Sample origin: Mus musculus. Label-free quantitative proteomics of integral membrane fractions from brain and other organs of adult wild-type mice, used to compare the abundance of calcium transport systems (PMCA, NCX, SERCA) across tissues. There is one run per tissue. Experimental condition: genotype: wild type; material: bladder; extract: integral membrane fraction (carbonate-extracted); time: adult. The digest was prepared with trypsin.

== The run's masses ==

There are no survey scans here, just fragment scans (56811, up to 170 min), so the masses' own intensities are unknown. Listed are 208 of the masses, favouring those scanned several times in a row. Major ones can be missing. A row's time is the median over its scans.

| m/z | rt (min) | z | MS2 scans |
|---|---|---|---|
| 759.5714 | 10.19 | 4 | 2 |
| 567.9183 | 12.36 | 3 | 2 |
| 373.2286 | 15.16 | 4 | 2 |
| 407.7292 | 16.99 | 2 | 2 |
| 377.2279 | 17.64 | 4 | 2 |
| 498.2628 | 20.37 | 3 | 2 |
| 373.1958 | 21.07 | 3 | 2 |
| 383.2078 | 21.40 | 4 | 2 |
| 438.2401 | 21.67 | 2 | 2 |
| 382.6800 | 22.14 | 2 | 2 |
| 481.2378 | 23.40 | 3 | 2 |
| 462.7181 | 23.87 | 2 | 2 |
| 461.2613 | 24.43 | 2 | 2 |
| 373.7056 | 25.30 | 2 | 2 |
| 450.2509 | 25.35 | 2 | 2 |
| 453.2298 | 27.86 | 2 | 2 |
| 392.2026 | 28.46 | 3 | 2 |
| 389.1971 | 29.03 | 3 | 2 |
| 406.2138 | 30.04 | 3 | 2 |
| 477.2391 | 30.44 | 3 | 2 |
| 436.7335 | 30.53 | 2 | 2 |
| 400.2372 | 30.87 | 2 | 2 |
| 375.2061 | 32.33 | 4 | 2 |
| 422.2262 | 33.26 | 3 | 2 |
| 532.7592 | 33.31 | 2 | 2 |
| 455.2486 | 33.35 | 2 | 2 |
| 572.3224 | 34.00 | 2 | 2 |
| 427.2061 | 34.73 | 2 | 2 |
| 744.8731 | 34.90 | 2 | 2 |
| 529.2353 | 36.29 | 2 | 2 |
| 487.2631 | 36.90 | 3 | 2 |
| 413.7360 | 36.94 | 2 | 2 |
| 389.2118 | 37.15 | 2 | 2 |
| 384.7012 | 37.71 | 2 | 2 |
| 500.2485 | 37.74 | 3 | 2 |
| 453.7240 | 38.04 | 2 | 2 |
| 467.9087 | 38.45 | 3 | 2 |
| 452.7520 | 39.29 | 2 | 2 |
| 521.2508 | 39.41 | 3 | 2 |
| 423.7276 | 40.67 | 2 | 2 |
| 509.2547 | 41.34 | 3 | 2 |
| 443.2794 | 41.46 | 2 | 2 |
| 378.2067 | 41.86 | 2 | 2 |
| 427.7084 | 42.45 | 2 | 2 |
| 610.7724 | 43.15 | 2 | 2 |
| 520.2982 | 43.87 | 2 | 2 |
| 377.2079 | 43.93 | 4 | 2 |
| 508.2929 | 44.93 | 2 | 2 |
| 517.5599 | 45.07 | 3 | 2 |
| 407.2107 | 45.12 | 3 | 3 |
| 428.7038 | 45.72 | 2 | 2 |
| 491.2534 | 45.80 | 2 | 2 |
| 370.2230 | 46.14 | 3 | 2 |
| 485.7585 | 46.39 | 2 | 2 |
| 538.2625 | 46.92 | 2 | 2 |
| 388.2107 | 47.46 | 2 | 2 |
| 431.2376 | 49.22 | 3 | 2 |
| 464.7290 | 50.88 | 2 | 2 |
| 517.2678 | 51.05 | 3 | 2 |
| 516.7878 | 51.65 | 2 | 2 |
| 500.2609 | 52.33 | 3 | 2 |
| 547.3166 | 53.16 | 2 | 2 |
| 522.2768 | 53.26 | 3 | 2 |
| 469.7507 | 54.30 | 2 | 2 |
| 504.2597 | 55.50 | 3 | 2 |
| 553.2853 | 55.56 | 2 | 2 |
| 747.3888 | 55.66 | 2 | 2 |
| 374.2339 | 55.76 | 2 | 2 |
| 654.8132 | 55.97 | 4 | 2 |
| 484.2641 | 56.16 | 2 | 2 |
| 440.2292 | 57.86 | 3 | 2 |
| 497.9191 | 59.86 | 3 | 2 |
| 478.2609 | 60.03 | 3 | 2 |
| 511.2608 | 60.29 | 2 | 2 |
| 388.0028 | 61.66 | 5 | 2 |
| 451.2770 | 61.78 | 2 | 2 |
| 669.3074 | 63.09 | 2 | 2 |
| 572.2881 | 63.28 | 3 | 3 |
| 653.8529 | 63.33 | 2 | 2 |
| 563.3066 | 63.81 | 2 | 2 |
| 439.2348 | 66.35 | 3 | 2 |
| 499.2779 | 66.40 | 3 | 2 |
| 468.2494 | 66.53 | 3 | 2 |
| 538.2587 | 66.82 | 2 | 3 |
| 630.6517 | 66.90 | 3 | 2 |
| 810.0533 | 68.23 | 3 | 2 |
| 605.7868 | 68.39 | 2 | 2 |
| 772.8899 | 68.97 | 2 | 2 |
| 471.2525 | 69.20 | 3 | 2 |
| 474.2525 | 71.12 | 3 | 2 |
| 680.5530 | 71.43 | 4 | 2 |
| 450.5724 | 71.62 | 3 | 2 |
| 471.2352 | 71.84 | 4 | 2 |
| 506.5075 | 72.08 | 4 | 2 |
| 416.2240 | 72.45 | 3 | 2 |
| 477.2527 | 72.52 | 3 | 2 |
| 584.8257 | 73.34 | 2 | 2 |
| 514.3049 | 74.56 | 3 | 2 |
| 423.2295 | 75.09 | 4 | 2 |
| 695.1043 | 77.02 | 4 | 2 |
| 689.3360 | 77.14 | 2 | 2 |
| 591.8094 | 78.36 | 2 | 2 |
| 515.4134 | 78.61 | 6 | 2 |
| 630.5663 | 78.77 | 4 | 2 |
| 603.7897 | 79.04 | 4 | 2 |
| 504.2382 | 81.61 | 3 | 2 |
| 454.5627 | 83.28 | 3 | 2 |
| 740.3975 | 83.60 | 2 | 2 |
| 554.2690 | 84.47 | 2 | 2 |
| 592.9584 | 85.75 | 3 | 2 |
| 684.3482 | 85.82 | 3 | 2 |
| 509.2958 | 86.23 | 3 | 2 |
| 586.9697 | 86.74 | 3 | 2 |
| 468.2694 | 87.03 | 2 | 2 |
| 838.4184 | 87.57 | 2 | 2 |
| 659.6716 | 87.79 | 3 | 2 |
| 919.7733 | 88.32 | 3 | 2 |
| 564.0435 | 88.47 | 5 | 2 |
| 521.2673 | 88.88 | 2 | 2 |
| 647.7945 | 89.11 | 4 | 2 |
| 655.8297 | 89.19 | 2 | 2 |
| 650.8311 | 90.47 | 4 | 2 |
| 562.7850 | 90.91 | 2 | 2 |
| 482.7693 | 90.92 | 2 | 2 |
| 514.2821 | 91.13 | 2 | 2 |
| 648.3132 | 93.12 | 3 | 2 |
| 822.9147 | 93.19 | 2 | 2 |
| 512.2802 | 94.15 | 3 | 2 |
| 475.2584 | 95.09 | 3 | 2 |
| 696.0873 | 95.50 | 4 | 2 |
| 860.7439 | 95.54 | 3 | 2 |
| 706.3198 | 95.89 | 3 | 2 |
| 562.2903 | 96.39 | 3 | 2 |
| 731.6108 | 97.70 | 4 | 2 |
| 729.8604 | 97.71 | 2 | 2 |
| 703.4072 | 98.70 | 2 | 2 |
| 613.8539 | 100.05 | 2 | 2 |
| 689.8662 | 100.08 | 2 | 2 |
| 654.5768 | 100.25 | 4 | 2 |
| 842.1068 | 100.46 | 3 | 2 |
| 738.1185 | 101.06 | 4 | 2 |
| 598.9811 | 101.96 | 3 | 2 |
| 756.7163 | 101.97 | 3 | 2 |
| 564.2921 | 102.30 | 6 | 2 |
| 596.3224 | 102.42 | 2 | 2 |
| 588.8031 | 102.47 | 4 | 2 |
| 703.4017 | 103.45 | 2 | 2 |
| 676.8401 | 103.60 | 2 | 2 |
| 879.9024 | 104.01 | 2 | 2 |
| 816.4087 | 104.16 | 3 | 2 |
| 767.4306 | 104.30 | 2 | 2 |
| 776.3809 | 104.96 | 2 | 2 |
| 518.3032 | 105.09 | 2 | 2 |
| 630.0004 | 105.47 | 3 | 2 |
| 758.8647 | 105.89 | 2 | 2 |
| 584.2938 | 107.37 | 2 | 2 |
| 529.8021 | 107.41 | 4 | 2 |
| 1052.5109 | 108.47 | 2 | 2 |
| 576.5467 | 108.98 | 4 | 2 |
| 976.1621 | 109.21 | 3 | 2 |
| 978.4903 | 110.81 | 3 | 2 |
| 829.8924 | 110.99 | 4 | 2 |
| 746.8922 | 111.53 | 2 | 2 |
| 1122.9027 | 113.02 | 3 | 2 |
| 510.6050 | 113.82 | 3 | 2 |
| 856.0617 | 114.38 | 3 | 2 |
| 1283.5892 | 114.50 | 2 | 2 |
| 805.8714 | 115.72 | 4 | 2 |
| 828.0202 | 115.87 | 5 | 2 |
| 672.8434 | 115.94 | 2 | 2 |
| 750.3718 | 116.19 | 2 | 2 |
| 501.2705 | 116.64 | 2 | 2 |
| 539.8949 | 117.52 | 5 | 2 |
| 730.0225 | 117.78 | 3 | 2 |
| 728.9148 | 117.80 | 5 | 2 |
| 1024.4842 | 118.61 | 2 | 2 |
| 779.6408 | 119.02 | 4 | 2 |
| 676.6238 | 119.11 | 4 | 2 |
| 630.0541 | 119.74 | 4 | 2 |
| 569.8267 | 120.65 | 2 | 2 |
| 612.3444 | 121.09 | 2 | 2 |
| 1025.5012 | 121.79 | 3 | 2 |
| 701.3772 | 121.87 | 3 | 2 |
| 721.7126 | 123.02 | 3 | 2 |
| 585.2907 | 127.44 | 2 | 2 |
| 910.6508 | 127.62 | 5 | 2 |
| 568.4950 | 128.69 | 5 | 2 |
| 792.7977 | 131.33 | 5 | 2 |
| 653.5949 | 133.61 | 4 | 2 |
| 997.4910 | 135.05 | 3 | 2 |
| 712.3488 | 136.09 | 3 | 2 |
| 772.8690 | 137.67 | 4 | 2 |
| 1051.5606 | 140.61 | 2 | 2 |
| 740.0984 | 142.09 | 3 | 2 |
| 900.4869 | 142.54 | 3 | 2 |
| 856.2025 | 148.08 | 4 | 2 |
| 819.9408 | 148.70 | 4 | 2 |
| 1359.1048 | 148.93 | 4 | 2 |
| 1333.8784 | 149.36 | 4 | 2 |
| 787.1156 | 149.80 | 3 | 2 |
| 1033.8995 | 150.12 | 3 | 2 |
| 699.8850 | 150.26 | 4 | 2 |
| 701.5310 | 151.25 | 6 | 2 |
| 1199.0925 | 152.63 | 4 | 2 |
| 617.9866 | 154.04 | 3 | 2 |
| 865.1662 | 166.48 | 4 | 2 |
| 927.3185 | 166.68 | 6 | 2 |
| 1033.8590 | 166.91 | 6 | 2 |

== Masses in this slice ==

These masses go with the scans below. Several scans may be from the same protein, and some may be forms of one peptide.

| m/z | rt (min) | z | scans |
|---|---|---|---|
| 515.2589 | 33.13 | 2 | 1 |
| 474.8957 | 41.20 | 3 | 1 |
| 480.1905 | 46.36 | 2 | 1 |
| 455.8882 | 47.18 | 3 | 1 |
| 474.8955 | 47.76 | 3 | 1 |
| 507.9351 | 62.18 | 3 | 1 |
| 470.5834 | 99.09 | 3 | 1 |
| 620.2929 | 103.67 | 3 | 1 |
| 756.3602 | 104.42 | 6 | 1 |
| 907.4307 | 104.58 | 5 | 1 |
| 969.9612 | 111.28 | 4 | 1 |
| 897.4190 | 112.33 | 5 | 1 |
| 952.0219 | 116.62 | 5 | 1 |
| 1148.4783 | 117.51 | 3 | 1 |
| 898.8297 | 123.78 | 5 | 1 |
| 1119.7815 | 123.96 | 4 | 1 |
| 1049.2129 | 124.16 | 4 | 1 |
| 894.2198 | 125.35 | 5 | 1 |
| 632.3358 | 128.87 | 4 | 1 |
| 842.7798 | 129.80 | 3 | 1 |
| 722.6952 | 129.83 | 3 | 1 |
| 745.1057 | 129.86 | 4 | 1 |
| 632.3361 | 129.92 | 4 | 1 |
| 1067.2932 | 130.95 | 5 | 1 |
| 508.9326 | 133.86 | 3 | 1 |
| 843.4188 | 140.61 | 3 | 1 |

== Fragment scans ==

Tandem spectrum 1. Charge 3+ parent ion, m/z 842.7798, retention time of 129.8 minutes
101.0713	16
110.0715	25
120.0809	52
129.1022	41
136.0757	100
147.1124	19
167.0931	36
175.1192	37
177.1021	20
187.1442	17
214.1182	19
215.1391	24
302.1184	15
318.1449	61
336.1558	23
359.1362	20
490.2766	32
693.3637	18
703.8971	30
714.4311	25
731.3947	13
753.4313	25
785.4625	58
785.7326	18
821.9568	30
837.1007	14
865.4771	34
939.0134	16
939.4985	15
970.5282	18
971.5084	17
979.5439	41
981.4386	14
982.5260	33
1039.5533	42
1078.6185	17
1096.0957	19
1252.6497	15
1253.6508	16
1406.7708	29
Ranking: {"ATYLNSFSHVGTGIVH(+57.02)AINNVVR": 0.90}
Protein: Collagen alpha-2(VI) chain (Col6a2, Q02788)
Assignments: {"110.0715": "Imm-H", "120.0809": "Imm-F", "136.0757": "Imm-Y", "175.1192": "y1", "214.1182": "int. NV", "318.1449": "b3-H2O", "336.1558": "b3", "490.2766": "y8++", "703.8971": "y13++", "714.4311": "y6", "753.4313": "y14++", "785.4625": "y7", "821.9568": "y15++", "837.1007": "parent-NH3+++", "865.4771": "y16++", "939.0134": "y17++", "979.5439": "y8", "982.5260": "y18++", "1039.5533": "y19++", "1078.6185": "y9", "1096.0957": "y20++"}

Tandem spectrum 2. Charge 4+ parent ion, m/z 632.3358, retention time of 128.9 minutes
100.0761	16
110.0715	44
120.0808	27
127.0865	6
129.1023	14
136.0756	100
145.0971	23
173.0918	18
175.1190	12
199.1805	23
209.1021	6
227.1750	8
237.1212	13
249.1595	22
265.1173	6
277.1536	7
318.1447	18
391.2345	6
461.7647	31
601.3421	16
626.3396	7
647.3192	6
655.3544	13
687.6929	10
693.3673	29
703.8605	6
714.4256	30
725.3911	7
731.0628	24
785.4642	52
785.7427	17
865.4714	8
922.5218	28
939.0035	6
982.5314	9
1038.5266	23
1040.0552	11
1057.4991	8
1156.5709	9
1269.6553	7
Same neutral mass as scan 1, at another charge. A modification may sit on another residue here, which would move the fragments between the two sites. Shared peaks include scan 1's y1, y6, y7, y16++, y17++ and y18++.
Ranking: {"ATYLNSFSH(+57.02)VGTGIVHAINNVVR": 0.65}
Protein: Collagen alpha-2(VI) chain (Col6a2, Q02788), if the peptide is right
Assignments: {"110.0715": "Imm-H", "120.0808": "Imm-F", "136.0756": "Imm-Y", "145.0971": "a2", "173.0918": "b2", "175.1190": "y1", "209.1021": "int. HA", "237.1212": "int. TY-CO", "249.1595": "int. YL-CO", "265.1173": "int. TY", "277.1536": "int. YL", "318.1447": "b3-H2O", "461.7647": "y8++", "601.3421": "y5", "626.3396": "y17+++", "655.3544": "y18+++", "693.3673": "y19+++", "714.4256": "y6", "731.0628": "y20+++", "785.4642": "y7", "865.4714": "y16++", "922.5218": "y8", "939.0035": "y17++", "982.5314": "y18++"}

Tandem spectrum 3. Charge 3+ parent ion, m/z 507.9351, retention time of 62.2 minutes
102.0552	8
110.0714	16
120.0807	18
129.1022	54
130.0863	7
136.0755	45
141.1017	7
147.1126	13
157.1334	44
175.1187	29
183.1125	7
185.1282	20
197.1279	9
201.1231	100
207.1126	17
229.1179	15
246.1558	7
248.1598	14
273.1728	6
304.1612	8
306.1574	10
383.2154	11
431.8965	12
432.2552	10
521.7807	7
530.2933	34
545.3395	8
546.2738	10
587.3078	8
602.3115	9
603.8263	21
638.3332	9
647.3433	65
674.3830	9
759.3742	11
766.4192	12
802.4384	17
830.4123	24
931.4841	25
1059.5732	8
Ranking: {"DLSFKEQELKER": 0.99}
Protein: Mitogen-activated protein kinase kinase kinase 20 (Map3k20, Q9ESL4)
Assignments: {"102.0552": "Imm-E", "120.0807": "Imm-F", "175.1187": "y1", "201.1231": "a2", "229.1179": "b2", "273.1728": "y4++", "304.1612": "y2", "431.8965": "y10+++", "432.2552": "y3", "521.7807": "y8-NH3++", "530.2933": "y8++", "545.3395": "y4", "603.8263": "y9++", "638.3332": "y10-H2O++", "647.3433": "y10++", "674.3830": "y5", "802.4384": "y6", "931.4841": "y7", "1059.5732": "y8"}

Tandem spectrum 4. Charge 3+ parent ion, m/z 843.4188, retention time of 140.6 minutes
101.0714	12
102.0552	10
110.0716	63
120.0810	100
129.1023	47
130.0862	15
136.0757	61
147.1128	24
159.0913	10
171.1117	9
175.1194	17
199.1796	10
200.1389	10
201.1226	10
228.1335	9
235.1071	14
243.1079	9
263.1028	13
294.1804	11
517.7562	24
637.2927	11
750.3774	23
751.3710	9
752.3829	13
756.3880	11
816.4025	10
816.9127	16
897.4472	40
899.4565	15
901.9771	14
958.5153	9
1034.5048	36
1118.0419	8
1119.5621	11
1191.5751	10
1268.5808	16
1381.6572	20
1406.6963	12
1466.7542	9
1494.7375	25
Ranking: {"FDYDDERLLTIIHFINDNFK": 0.90}
Protein: Cytochrome P450 2F2 (Cyp2f2, P33267)
Assignments: {"102.0552": "Imm-E", "110.0716": "Imm-H", "120.0810": "Imm-F", "129.1023": "y1-H2O", "130.0862": "y1-NH3", "136.0757": "Imm-Y", "147.1128": "y1", "200.1389": "int. IN-CO", "228.1335": "int. IN", "235.1071": "a2", "263.1028": "b2", "294.1804": "y2", "517.7562": "y8++", "637.2927": "y5", "750.3774": "y6", "816.4025": "b13++", "897.4472": "y7", "1034.5048": "y8", "1118.0419": "b18++", "1191.5751": "b19++", "1268.5808": "b10", "1381.6572": "b11", "1466.7542": "a12", "1494.7375": "b12"}

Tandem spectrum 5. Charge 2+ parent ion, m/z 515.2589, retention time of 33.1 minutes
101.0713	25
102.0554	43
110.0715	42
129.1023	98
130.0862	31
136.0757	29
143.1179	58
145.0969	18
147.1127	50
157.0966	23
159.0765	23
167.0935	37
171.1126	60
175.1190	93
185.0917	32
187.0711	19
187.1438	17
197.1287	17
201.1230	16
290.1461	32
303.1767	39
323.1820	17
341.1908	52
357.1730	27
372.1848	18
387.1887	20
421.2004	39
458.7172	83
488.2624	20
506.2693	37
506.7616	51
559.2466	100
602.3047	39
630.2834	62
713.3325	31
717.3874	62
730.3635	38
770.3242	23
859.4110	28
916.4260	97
Ranking: {"LGEQNFH(+57.02)K": 0.90}
Protein: Collagen alpha-2(VI) chain (Col6a2, Q02788)
Assignments: {"101.0713": "Imm-Q", "102.0554": "Imm-E", "110.0715": "Imm-H", "129.1023": "y1-H2O", "130.0862": "y1-NH3", "143.1179": "a2", "147.1127": "y1", "159.0765": "int. GE-CO", "171.1126": "b2", "187.0711": "int. GE", "323.1820": "y2-H2O", "341.1908": "y2", "357.1730": "y5-NH3++", "421.2004": "y6-H2O++", "458.7172": "y7++", "488.2624": "y3", "602.3047": "y4", "713.3325": "y5-NH3", "730.3635": "y5", "859.4110": "y6", "916.4260": "y7"}

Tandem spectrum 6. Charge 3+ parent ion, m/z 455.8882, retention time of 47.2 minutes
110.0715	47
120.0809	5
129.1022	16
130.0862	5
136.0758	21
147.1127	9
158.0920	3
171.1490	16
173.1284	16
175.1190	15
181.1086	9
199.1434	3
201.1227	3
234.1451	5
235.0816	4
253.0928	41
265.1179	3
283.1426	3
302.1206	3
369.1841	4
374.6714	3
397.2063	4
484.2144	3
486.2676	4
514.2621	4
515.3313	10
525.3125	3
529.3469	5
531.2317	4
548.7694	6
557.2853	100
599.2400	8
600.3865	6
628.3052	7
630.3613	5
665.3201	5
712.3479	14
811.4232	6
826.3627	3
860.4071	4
Ranking: {"HDPRDDDLNLR": 0.99}
Protein: Collagen alpha-2(VI) chain (Col6a2, Q02788)
Assignments: {"110.0715": "Imm-H", "158.0920": "y1-NH3", "175.1190": "y1", "235.0816": "b2-H2O", "253.0928": "b2", "484.2144": "int. DPRD", "515.3313": "y4", "548.7694": "y9-NH3++", "557.2853": "y9++", "599.2400": "int. PRDDD", "630.3613": "y5", "860.4071": "y7"}

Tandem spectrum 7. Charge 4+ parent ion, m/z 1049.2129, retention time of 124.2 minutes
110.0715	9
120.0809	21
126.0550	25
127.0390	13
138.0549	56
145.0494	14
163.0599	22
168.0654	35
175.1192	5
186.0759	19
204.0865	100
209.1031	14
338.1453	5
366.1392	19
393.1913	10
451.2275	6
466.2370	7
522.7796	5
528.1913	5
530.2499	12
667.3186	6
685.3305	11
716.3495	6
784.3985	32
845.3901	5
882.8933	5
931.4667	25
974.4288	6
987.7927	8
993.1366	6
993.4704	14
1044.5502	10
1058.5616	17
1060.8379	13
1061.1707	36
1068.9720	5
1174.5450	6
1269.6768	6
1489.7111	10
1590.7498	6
Ranking: {"HAELSFVFLTDGVTGN(+1216.42)DSLEESVHSMR": 0.90}
Protein: Collagen alpha-2(VI) chain (Col6a2, Q02788)
Assignments: {"110.0715": "Imm-H", "120.0809": "Imm-F", "138.0549": "oxonium HexNAc fragment", "168.0654": "oxonium HexNAc-2H2O", "175.1192": "y1", "186.0759": "oxonium HexNAc-H2O", "204.0865": "oxonium HexNAc", "209.1031": "b2", "338.1453": "b3", "366.1392": "oxonium HexHexNAc", "393.1913": "y3", "451.2275": "b4", "466.2370": "b8++", "522.7796": "b9++", "528.1913": "oxonium Hex2HexNAc", "530.2499": "y4", "667.3186": "b6-H2O", "685.3305": "b6", "716.3495": "y6", "784.3985": "b7", "845.3901": "y7", "931.4667": "b8", "974.4288": "y8", "993.1366": "Y0+++", "993.4704": "Y0+++ 13C", "1044.5502": "b9", "1060.8379": "Y1+++", "1061.1707": "Y1+++ 13C", "1174.5450": "y10", "1590.7498": "Y1++"}

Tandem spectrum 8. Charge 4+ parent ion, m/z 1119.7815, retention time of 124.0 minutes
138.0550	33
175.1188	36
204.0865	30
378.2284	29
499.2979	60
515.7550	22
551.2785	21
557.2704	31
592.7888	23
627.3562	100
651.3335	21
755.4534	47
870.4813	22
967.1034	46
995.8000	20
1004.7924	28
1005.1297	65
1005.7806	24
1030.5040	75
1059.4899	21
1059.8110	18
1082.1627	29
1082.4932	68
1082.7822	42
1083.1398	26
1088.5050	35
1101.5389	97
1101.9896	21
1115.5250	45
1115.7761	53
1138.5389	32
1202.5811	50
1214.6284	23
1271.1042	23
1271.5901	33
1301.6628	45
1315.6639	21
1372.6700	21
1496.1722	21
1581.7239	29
Ranking: {"ALC(+57.02)DRDVTVTAIGIGDMFHETHESENLYSIAC(+57.02)DKPQQVR": 0.90}
Protein: Collagen alpha-2(VI) chain (Col6a2, Q02788)
Assignments: {"175.1188": "y1", "378.2284": "y6++", "515.7550": "b9++", "551.2785": "y9++", "557.2704": "b10-H2O++", "592.7888": "b11-H2O++", "627.3562": "y5", "651.3335": "y11++", "755.4534": "y6", "870.4813": "y7", "967.1034": "b26+++", "1004.7924": "b27+++", "1005.1297": "b27+++ 13C", "1030.5040": "b9", "1101.5389": "y9", "1115.5250": "parent-NH3++++", "1115.7761": "parent-NH3++++ 13C", "1202.5811": "b11", "1214.6284": "y10", "1271.1042": "y21++", "1301.6628": "y11", "1315.6639": "b12", "1372.6700": "b13", "1496.1722": "y25++"}

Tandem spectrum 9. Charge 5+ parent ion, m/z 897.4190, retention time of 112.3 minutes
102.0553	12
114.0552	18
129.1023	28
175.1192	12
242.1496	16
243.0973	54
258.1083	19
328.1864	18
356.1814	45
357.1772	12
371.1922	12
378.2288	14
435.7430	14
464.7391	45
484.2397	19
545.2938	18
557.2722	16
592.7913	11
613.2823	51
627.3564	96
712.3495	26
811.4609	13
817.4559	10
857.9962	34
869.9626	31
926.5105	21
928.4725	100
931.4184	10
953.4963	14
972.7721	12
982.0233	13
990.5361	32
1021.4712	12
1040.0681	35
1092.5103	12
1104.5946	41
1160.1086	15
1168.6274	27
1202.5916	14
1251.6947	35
Ranking: {"ALC(+57.02)DRDVTVTAIGIGDM(+15.99)FHETHESENLYSIAC(+47.98)DKPQQVR": 0.30}
Protein: Collagen alpha-2(VI) chain (Col6a2, Q02788), if the peptide is right
Assignments: {"102.0553": "Imm-E", "175.1192": "y1", "242.1496": "int. AIG", "357.1772": "int. ENL", "378.2288": "y6++", "435.7430": "y7++", "557.2722": "b10-H2O++", "592.7913": "b11-H2O++", "627.3564": "y5", "1021.4712": "y8", "1092.5103": "y9", "1202.5916": "b11"}

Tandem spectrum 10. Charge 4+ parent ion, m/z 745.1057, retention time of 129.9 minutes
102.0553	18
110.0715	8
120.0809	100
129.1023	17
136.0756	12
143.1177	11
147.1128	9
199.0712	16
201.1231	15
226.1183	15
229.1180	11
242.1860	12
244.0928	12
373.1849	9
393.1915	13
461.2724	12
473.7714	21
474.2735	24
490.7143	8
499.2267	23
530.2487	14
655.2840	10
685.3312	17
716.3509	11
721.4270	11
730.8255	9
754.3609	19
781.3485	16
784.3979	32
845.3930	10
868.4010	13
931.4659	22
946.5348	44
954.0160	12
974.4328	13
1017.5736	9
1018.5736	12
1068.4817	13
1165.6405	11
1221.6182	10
Ranking: {"HAELSFVFLTDGVTGNDSLEESVHSMR": 0.90}
Protein: Collagen alpha-2(VI) chain (Col6a2, Q02788)
Assignments: {"102.0553": "Imm-E", "110.0715": "Imm-H", "120.0809": "Imm-F", "201.1231": "int. LS", "226.1183": "b4++", "393.1915": "y3", "461.2724": "int. VFLT", "530.2487": "y4", "685.3312": "b6", "716.3509": "y6", "730.8255": "y13++", "781.3485": "y14++", "784.3979": "b7", "845.3930": "y7", "931.4659": "b8", "974.4328": "y8"}

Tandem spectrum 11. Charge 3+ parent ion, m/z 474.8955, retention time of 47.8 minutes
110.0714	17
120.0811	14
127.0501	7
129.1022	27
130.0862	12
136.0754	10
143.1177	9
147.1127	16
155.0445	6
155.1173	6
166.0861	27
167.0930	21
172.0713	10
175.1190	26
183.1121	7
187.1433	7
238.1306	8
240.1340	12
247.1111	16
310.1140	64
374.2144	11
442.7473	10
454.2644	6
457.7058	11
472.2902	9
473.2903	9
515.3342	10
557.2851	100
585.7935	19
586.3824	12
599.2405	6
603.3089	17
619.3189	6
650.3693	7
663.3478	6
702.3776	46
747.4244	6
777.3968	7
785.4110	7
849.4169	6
Ranking: {"H(+57.02)DPRDDDLNLR": 0.25, "HD(+57.02)PRDDDLNLR": 0.10}
Protein: Collagen alpha-2(VI) chain (Col6a2, Q02788), if the peptide is right
Assignments under the best match: {"110.0714": "Imm-H", "167.0930": "a1", "175.1190": "y1", "310.1140": "b2", "515.3342": "y4", "557.2851": "y9++", "599.2405": "int. PRDDD"}

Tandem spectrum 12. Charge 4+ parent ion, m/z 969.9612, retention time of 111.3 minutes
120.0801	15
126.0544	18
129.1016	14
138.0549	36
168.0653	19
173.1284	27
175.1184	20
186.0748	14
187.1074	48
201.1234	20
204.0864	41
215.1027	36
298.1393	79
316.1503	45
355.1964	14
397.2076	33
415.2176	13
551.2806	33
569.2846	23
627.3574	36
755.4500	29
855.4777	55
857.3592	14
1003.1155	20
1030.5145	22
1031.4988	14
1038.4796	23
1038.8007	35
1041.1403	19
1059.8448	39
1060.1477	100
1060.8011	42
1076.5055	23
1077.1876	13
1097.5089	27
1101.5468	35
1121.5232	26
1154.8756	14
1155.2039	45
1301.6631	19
Against scan 8, this peptide measures about 599.28 Da lighter. Recurring here: scan 8's y1, y5, y6, y9, y9++ and y11.
Ranking: {"DVTVTAIGIGDM(+15.99)FHETHESENLYSIAC(+57.02)DKPQQVR": 0.90}
Protein: Collagen alpha-2(VI) chain (Col6a2, Q02788)
Assignments: {"120.0801": "Imm-F", "173.1284": "int. VT-CO", "175.1184": "y1", "187.1074": "a2", "201.1234": "int. VT", "215.1027": "b2", "298.1393": "b3-H2O", "316.1503": "b3", "397.2076": "b4-H2O", "415.2176": "b4", "551.2806": "y9++", "569.2846": "b6-H2O", "627.3574": "y5", "755.4500": "y6", "1003.1155": "b27+++", "1030.5145": "y8", "1097.5089": "y28+++", "1101.5468": "y9", "1154.8756": "y30+++", "1155.2039": "y30+++ 13C", "1301.6631": "y11"}

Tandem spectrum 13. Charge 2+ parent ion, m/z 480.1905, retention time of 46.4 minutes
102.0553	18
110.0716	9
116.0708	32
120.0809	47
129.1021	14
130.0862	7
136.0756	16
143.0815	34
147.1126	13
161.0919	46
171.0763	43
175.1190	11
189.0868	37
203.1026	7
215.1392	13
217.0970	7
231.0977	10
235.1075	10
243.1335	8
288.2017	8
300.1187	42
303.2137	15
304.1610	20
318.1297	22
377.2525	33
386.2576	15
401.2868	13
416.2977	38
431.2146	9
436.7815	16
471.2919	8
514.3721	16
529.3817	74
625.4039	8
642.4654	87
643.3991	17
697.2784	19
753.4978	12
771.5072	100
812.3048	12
Ranking: {"FDYDDER": 0.90}
Protein: Cytochrome P450 2F2 (Cyp2f2, P33267)
Assignments: {"102.0553": "Imm-E", "120.0809": "Imm-F", "136.0756": "Imm-Y", "175.1190": "y1", "235.1075": "a2", "304.1610": "y2", "697.2784": "y5", "812.3048": "y6"}

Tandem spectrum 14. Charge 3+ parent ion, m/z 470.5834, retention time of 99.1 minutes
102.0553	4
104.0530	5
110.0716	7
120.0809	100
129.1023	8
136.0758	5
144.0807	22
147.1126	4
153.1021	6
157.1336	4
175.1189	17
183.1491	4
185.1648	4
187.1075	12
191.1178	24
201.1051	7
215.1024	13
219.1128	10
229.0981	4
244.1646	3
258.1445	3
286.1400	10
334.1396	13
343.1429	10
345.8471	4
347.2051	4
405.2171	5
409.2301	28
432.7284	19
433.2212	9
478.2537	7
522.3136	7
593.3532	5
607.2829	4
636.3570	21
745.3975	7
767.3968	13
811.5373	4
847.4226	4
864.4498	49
Ranking: {"FADVIPMNLPHR": 0.99}
Protein: Cytochrome P450 2F2 (Cyp2f2, P33267)
Assignments: {"104.0530": "Imm-M", "110.0716": "Imm-H", "120.0809": "Imm-F", "175.1189": "y1", "187.1075": "int. DV-CO", "191.1178": "a2", "201.1051": "b2-H2O", "215.1024": "int. DV", "219.1128": "b2", "229.0981": "int. PM", "286.1400": "int. ADV", "334.1396": "b3", "343.1429": "int. PMN", "409.2301": "y3", "432.7284": "y7++", "522.3136": "y4", "636.3570": "y5", "767.3968": "y6", "847.4226": "y7-NH3", "864.4498": "y7"}

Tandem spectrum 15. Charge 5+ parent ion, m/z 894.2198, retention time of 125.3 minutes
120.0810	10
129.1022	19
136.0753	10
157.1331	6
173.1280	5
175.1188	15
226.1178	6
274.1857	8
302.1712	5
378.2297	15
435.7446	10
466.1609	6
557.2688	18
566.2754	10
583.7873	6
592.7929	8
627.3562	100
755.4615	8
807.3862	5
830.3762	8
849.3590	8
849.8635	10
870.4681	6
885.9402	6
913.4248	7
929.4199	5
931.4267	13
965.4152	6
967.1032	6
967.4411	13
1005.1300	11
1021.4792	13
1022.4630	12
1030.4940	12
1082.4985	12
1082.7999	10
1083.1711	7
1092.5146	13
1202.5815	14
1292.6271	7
Ranking: {"ALC(+57.02)DRDVTVTAIGIGDMFHETHESENLYSIAC(+47.98)DKPQQVR": 0.40}
Protein: Collagen alpha-2(VI) chain (Col6a2, Q02788), if the peptide is right
Assignments: {"120.0810": "Imm-F", "136.0753": "Imm-Y", "157.1331": "a2", "175.1188": "y1", "226.1178": "int. PQ", "274.1857": "y2", "302.1712": "int. TVT", "378.2297": "y6++", "435.7446": "y7++", "466.1609": "int. AC(+47.98)DK", "557.2688": "b10-H2O++", "566.2754": "b10++", "592.7929": "b11-H2O++", "627.3562": "y5", "755.4615": "y6", "830.3762": "b7", "870.4681": "y7", "885.9402": "b17-H2O++", "913.4248": "b8-H2O", "931.4267": "b8", "967.1032": "b26+++", "967.4411": "b26+++ 13C", "1021.4792": "y8", "1030.4940": "b9", "1092.5146": "y9", "1202.5815": "b11", "1292.6271": "y11"}

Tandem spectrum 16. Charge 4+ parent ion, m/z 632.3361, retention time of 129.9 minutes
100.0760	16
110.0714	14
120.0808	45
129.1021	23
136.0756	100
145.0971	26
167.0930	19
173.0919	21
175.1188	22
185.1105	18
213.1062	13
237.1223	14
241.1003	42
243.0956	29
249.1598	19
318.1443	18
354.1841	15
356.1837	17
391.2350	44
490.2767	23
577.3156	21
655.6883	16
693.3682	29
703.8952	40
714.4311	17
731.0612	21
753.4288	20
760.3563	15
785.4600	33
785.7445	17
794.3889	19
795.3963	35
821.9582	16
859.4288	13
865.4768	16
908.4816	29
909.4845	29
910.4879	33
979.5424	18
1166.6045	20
Same neutral mass as scan 1, in a different charge state and at about the same time. Shared peaks include scan 1's y6, y7, y8, y8++, y13++, y14++, y15++ and y16++.
Ranking: {"ATYLNSFSHVGTGIVH(+57.02)AINNVVR": 0.90}
Protein: Collagen alpha-2(VI) chain (Col6a2, Q02788)
Assignments: {"110.0714": "Imm-H", "120.0808": "Imm-F", "136.0756": "Imm-Y", "145.0971": "a2", "173.0919": "b2", "175.1188": "y1", "318.1443": "b3-H2O", "490.2767": "y8++", "577.3156": "y16+++", "693.3682": "y19+++", "703.8952": "y13++", "714.4311": "y6", "731.0612": "y20+++", "753.4288": "y14++", "785.4600": "y7", "821.9582": "y15++", "865.4768": "y16++", "979.5424": "y8"}

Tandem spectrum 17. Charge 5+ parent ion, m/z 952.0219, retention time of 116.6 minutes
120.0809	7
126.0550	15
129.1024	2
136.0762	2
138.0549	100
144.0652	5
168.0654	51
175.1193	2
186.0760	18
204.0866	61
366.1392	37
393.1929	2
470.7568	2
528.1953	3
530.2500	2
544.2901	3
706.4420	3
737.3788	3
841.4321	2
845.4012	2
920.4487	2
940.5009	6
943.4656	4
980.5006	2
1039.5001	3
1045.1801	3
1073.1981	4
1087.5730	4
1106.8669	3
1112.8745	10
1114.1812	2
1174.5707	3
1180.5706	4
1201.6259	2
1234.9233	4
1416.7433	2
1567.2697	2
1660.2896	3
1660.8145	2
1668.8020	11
Ranking: {"RHAELSFVFLTDGVTGN(+1622.58)DSLEESVHSMR": 0.90}
Protein: Collagen alpha-2(VI) chain (Col6a2, Q02788)
Assignments: {"120.0809": "Imm-F", "138.0549": "oxonium HexNAc fragment", "144.0652": "oxonium HexNAc fragment", "168.0654": "oxonium HexNAc-2H2O", "175.1193": "y1", "186.0760": "oxonium HexNAc-H2O", "204.0866": "oxonium HexNAc", "366.1392": "oxonium HexHexNAc", "393.1929": "y3", "470.7568": "b8++", "528.1953": "oxonium Hex2HexNAc", "530.2500": "y4", "544.2901": "b9++", "737.3788": "b13++", "841.4321": "b7", "845.4012": "y7", "940.5009": "b8", "943.4656": "b26+++", "980.5006": "b18++", "1045.1801": "Y0+++", "1087.5730": "b9", "1112.8745": "Y1+++", "1174.5707": "y10", "1180.5706": "Y2+++", "1416.7433": "b12", "1567.2697": "Y0++", "1668.8020": "Y1++"}

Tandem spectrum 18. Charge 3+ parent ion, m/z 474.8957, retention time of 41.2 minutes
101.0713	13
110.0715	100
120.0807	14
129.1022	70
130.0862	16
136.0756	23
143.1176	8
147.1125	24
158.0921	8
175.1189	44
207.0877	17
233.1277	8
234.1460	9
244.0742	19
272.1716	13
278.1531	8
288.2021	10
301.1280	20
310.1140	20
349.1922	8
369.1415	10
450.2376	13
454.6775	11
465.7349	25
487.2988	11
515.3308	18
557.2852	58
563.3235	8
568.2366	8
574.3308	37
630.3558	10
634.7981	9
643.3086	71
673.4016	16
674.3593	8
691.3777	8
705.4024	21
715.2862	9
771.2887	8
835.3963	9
Against scan 6, this peptide measures about 57.02 Da heavier. The peaks in common include that scan's y1, y4, y5 and y9++. Shifted by that mass: scan 6's b2 to 310.1140.
Ranking: {"HD(+57.02)PRDDDLNLR": 0.85}
Protein: Collagen alpha-2(VI) chain (Col6a2, Q02788)
Assignments: {"110.0715": "Imm-H", "158.0921": "y1-NH3", "175.1189": "y1", "288.2021": "y2", "310.1140": "b2", "454.6775": "b7++", "515.3308": "y4", "557.2852": "y9++", "568.2366": "b9++", "630.3558": "y5", "634.7981": "y10-NH3++", "643.3086": "y10++"}

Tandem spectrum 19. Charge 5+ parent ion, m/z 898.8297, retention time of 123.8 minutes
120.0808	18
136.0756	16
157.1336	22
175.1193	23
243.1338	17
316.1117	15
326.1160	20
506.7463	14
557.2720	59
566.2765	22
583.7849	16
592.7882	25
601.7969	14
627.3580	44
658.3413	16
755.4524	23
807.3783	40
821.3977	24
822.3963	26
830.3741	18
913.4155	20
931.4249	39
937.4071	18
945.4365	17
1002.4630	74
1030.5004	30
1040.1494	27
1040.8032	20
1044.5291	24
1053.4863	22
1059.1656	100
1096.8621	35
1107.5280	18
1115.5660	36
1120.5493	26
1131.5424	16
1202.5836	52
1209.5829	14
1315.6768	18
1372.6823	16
Ranking: {"ALC(+57.02)DRDVTVTAIGIGDMFHETHESENLYSIAC(+71.04)DKPQQVR": 0.40}
Protein: Collagen alpha-2(VI) chain (Col6a2, Q02788), if the peptide is right
Assignments: {"120.0808": "Imm-F", "136.0756": "Imm-Y", "157.1336": "a2", "175.1193": "y1", "506.7463": "b9-H2O++", "557.2720": "b10-H2O++", "566.2765": "b10++", "592.7882": "b11-H2O++", "601.7969": "b11++", "627.3580": "y5", "658.3413": "b12++", "755.4524": "y6", "830.3741": "b7", "913.4155": "b8-H2O", "931.4249": "b8", "1002.4630": "y25+++", "1030.5004": "b9", "1040.1494": "y26+++", "1044.5291": "y8", "1059.1656": "b28+++", "1096.8621": "y28+++", "1115.5660": "y9", "1120.5493": "y29+++", "1131.5424": "b10", "1202.5836": "b11", "1209.5829": "y20++", "1315.6768": "b12", "1372.6823": "b13"}

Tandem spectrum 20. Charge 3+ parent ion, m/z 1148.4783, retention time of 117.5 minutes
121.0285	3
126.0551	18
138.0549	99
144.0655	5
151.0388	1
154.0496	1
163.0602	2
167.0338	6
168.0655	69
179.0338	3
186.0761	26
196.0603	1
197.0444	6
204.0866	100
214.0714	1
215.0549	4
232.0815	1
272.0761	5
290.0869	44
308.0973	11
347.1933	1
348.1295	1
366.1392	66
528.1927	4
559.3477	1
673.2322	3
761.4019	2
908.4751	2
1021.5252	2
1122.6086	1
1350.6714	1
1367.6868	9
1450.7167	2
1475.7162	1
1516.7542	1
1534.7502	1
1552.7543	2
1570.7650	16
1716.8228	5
Ranking: {"N(+2075.73)MTLFSDLVAEK": 0.90}
Protein: Collagen alpha-2(VI) chain (Col6a2, Q02788)
Assignments: {"138.0549": "oxonium HexNAc fragment", "144.0655": "oxonium HexNAc fragment", "168.0655": "oxonium HexNAc-2H2O", "186.0761": "oxonium HexNAc-H2O", "204.0866": "oxonium HexNAc", "290.0869": "oxonium NeuGc-H2O", "308.0973": "oxonium NeuGc", "347.1933": "y3", "366.1392": "oxonium HexHexNAc", "528.1927": "oxonium Hex2HexNAc", "559.3477": "y5", "761.4019": "y7", "908.4751": "y8", "1122.6086": "y10", "1367.6868": "Y0", "1570.7650": "Y1", "1716.8228": "Y1+Fuc"}

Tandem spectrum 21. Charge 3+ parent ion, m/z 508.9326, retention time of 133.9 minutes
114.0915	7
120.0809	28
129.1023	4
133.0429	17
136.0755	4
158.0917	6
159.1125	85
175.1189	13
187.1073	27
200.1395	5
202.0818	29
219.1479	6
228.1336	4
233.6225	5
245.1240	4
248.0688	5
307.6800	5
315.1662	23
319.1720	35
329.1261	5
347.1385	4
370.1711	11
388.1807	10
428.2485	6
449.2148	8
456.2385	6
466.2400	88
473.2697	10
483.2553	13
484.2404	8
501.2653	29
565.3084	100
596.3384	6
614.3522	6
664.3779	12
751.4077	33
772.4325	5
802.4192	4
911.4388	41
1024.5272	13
Ranking: {"SVSNIIC(+57.02)SVVFGSR": 0.99}
Protein: Cytochrome P450 2F2 (Cyp2f2, P33267)
Assignments: {"120.0809": "Imm-F", "133.0429": "Imm-C(cam)", "158.0917": "y1-NH3", "159.1125": "a2", "175.1189": "y1", "187.1073": "b2", "200.1395": "int. NI-CO", "202.0818": "int. SN", "228.1336": "int. NI", "233.6225": "y4++", "245.1240": "y2-NH3", "248.0688": "int. C(+57.02)S", "315.1662": "int. SNI", "319.1720": "y3", "329.1261": "int. C(+57.02)SV-H2O", "347.1385": "int. C(+57.02)SV", "370.1711": "b4-H2O", "388.1807": "b4", "428.2485": "int. SNII", "449.2148": "y4-NH3", "466.2400": "y4", "473.2697": "a5", "483.2553": "b5-H2O", "484.2404": "b5-NH3", "501.2653": "b5", "565.3084": "y5", "596.3384": "b6-H2O", "614.3522": "b6", "664.3779": "y6", "751.4077": "y7", "911.4388": "y8", "1024.5272": "y9"}

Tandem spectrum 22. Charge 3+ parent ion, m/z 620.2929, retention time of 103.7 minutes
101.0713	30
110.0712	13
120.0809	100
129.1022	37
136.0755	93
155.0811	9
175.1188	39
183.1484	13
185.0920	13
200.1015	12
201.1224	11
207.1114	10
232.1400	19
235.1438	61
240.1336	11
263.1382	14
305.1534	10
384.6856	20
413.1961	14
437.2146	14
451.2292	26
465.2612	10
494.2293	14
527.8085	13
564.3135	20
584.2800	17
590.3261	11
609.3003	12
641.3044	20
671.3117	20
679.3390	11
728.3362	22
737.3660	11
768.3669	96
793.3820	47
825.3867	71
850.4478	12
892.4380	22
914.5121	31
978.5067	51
Ranking: {"EKD(+57.02)FDSLAQPSFFDR": 0.10, "EKDFD(+57.02)SLAQPSFFDR": 0.10, "EKDFDSLAQPSFFD(+57.02)R": 0.05}
Protein: Collagen alpha-2(VI) chain (Col6a2, Q02788), if the peptide is right
Assignments under the best match: {"101.0713": "Imm-Q", "120.0809": "Imm-F", "175.1188": "y1", "240.1336": "b2-H2O", "384.6856": "y6++", "437.2146": "y3", "584.2800": "y4", "671.3117": "y5", "768.3669": "y6"}

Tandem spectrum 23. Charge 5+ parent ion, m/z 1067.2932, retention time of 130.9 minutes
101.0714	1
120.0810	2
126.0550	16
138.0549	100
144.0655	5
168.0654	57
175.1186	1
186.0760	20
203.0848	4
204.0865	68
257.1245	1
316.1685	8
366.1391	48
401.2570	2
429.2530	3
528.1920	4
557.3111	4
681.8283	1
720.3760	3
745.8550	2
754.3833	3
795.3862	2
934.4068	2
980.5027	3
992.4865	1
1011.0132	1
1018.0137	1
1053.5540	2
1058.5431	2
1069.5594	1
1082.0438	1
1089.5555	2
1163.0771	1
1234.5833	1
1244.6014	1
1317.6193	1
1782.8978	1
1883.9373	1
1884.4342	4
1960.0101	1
Ranking: not identified

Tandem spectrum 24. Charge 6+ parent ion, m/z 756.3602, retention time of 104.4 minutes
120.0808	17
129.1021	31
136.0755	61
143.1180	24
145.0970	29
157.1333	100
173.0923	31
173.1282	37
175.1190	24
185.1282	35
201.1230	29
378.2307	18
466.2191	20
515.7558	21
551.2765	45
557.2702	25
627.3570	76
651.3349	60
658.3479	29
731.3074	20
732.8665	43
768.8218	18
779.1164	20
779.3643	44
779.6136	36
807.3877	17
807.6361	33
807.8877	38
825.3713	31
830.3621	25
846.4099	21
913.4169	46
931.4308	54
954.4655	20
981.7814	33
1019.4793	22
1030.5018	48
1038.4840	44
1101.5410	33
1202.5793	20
Ranking: no confident match

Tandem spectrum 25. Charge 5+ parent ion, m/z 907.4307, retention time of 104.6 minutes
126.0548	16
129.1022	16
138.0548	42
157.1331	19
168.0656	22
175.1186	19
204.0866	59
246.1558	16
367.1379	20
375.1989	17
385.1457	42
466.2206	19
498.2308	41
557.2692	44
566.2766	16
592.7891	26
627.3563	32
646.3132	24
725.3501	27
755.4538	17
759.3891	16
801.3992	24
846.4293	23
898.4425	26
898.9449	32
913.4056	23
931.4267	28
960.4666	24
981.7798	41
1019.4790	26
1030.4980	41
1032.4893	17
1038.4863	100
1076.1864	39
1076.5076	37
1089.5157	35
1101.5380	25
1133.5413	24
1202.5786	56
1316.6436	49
Ranking: unidentified

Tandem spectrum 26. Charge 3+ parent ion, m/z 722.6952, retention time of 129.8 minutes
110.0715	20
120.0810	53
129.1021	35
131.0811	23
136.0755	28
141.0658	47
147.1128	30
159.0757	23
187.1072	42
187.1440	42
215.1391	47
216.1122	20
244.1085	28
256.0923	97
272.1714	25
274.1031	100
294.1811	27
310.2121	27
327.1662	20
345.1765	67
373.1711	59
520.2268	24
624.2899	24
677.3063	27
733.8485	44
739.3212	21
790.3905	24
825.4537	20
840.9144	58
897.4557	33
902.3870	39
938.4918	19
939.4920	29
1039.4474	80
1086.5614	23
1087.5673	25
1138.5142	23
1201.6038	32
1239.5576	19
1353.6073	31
Ranking: {"GTDVITLLNTVHYDSDQFK": 0.99}
Protein: Cytochrome P450 2F2 (Cyp2f2, P33267)
Assignments: {"110.0715": "Imm-H", "120.0810": "Imm-F", "129.1021": "y1-H2O", "131.0811": "a2", "136.0755": "Imm-Y", "141.0658": "b2-H2O", "147.1128": "y1", "159.0757": "b2", "187.1440": "int. IT-CO", "215.1391": "int. IT", "256.0923": "b3-H2O", "274.1031": "b3", "294.1811": "y2", "345.1765": "a4", "373.1711": "b4", "520.2268": "y8++", "677.3063": "y11++", "733.8485": "y12++", "739.3212": "y6", "790.3905": "y13++", "840.9144": "y14++", "897.4557": "y15++", "902.3870": "y7", "1039.4474": "y8", "1138.5142": "y9", "1239.5576": "y10", "1353.6073": "y11"}

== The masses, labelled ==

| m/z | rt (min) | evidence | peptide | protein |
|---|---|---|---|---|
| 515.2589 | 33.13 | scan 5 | LGEQNFH(+57.02)K | Col6a2 |
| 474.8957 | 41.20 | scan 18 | HD(+57.02)PRDDDLNLR | Col6a2 |
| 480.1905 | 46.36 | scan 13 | FDYDDER | Cyp2f2 |
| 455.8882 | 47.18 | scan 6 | HDPRDDDLNLR | Col6a2 |
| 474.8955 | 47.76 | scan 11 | H(+57.02)DPRDDDLNLR (only a guess) | Col6a2, if the peptide is right |
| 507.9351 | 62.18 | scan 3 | DLSFKEQELKER | Map3k20 |
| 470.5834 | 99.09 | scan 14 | FADVIPMNLPHR | Cyp2f2 |
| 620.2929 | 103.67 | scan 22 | EKD(+57.02)FDSLAQPSFFDR (only a guess) | Col6a2, if the peptide is right |
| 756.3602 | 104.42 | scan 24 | unassigned | - |
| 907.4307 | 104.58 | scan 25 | unassigned | - |
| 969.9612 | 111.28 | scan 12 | DVTVTAIGIGDM(+15.99)FHETHESENLYSIAC(+57.02)DKPQQVR | Col6a2 |
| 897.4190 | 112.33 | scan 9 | ALC(+57.02)DRDVTVTAIGIGDM(+15.99)FHETHESENLYSIAC(+47.98)DKPQQVR (only a guess) | Col6a2, if the peptide is right |
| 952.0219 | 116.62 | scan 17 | RHAELSFVFLTDGVTGN(+1622.58)DSLEESVHSMR | Col6a2 |
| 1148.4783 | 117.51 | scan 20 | N(+2075.73)MTLFSDLVAEK | Col6a2 |
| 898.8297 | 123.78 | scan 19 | ALC(+57.02)DRDVTVTAIGIGDMFHETHESENLYSIAC(+71.04)DKPQQVR (only a guess) | Col6a2, if the peptide is right |
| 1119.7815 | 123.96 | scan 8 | ALC(+57.02)DRDVTVTAIGIGDMFHETHESENLYSIAC(+57.02)DKPQQVR | Col6a2 |
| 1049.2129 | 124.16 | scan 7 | HAELSFVFLTDGVTGN(+1216.42)DSLEESVHSMR | Col6a2 |
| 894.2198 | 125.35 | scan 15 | ALC(+57.02)DRDVTVTAIGIGDMFHETHESENLYSIAC(+47.98)DKPQQVR (only a guess) | Col6a2, if the peptide is right |
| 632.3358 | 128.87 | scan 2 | ATYLNSFSH(+57.02)VGTGIVHAINNVVR (uncertain) | Col6a2, if the peptide is right |
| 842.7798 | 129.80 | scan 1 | ATYLNSFSHVGTGIVH(+57.02)AINNVVR | Col6a2 |
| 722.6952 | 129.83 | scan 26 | GTDVITLLNTVHYDSDQFK | Cyp2f2 |
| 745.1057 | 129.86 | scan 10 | HAELSFVFLTDGVTGNDSLEESVHSMR | Col6a2 |
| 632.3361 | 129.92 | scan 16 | ATYLNSFSHVGTGIVH(+57.02)AINNVVR | Col6a2 |
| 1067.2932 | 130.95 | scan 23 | unassigned | - |
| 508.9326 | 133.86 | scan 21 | SVSNIIC(+57.02)SVVFGSR | Cyp2f2 |
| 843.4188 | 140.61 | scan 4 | FDYDDERLLTIIHFINDNFK | Cyp2f2 |

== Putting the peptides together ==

- Scans 1, 5, 6, 7, 8, 10, 12, 16, 17, 18 and 20: 8 peptides of Collagen alpha-2(VI) chain (Col6a2, Q02788). These scans cover residues 750-811, 859-866, 923-945 and 953-980 of its 1034 residues. Scans 2, 9, 11, 15, 19 and 22 may belong here too.
- Scans 4, 13, 14, 21 and 26: 5 peptides of Cytochrome P450 2F2 (Cyp2f2, P33267). These scans cover residues 174-207, 359-370 and 385-403 of its 491 residues.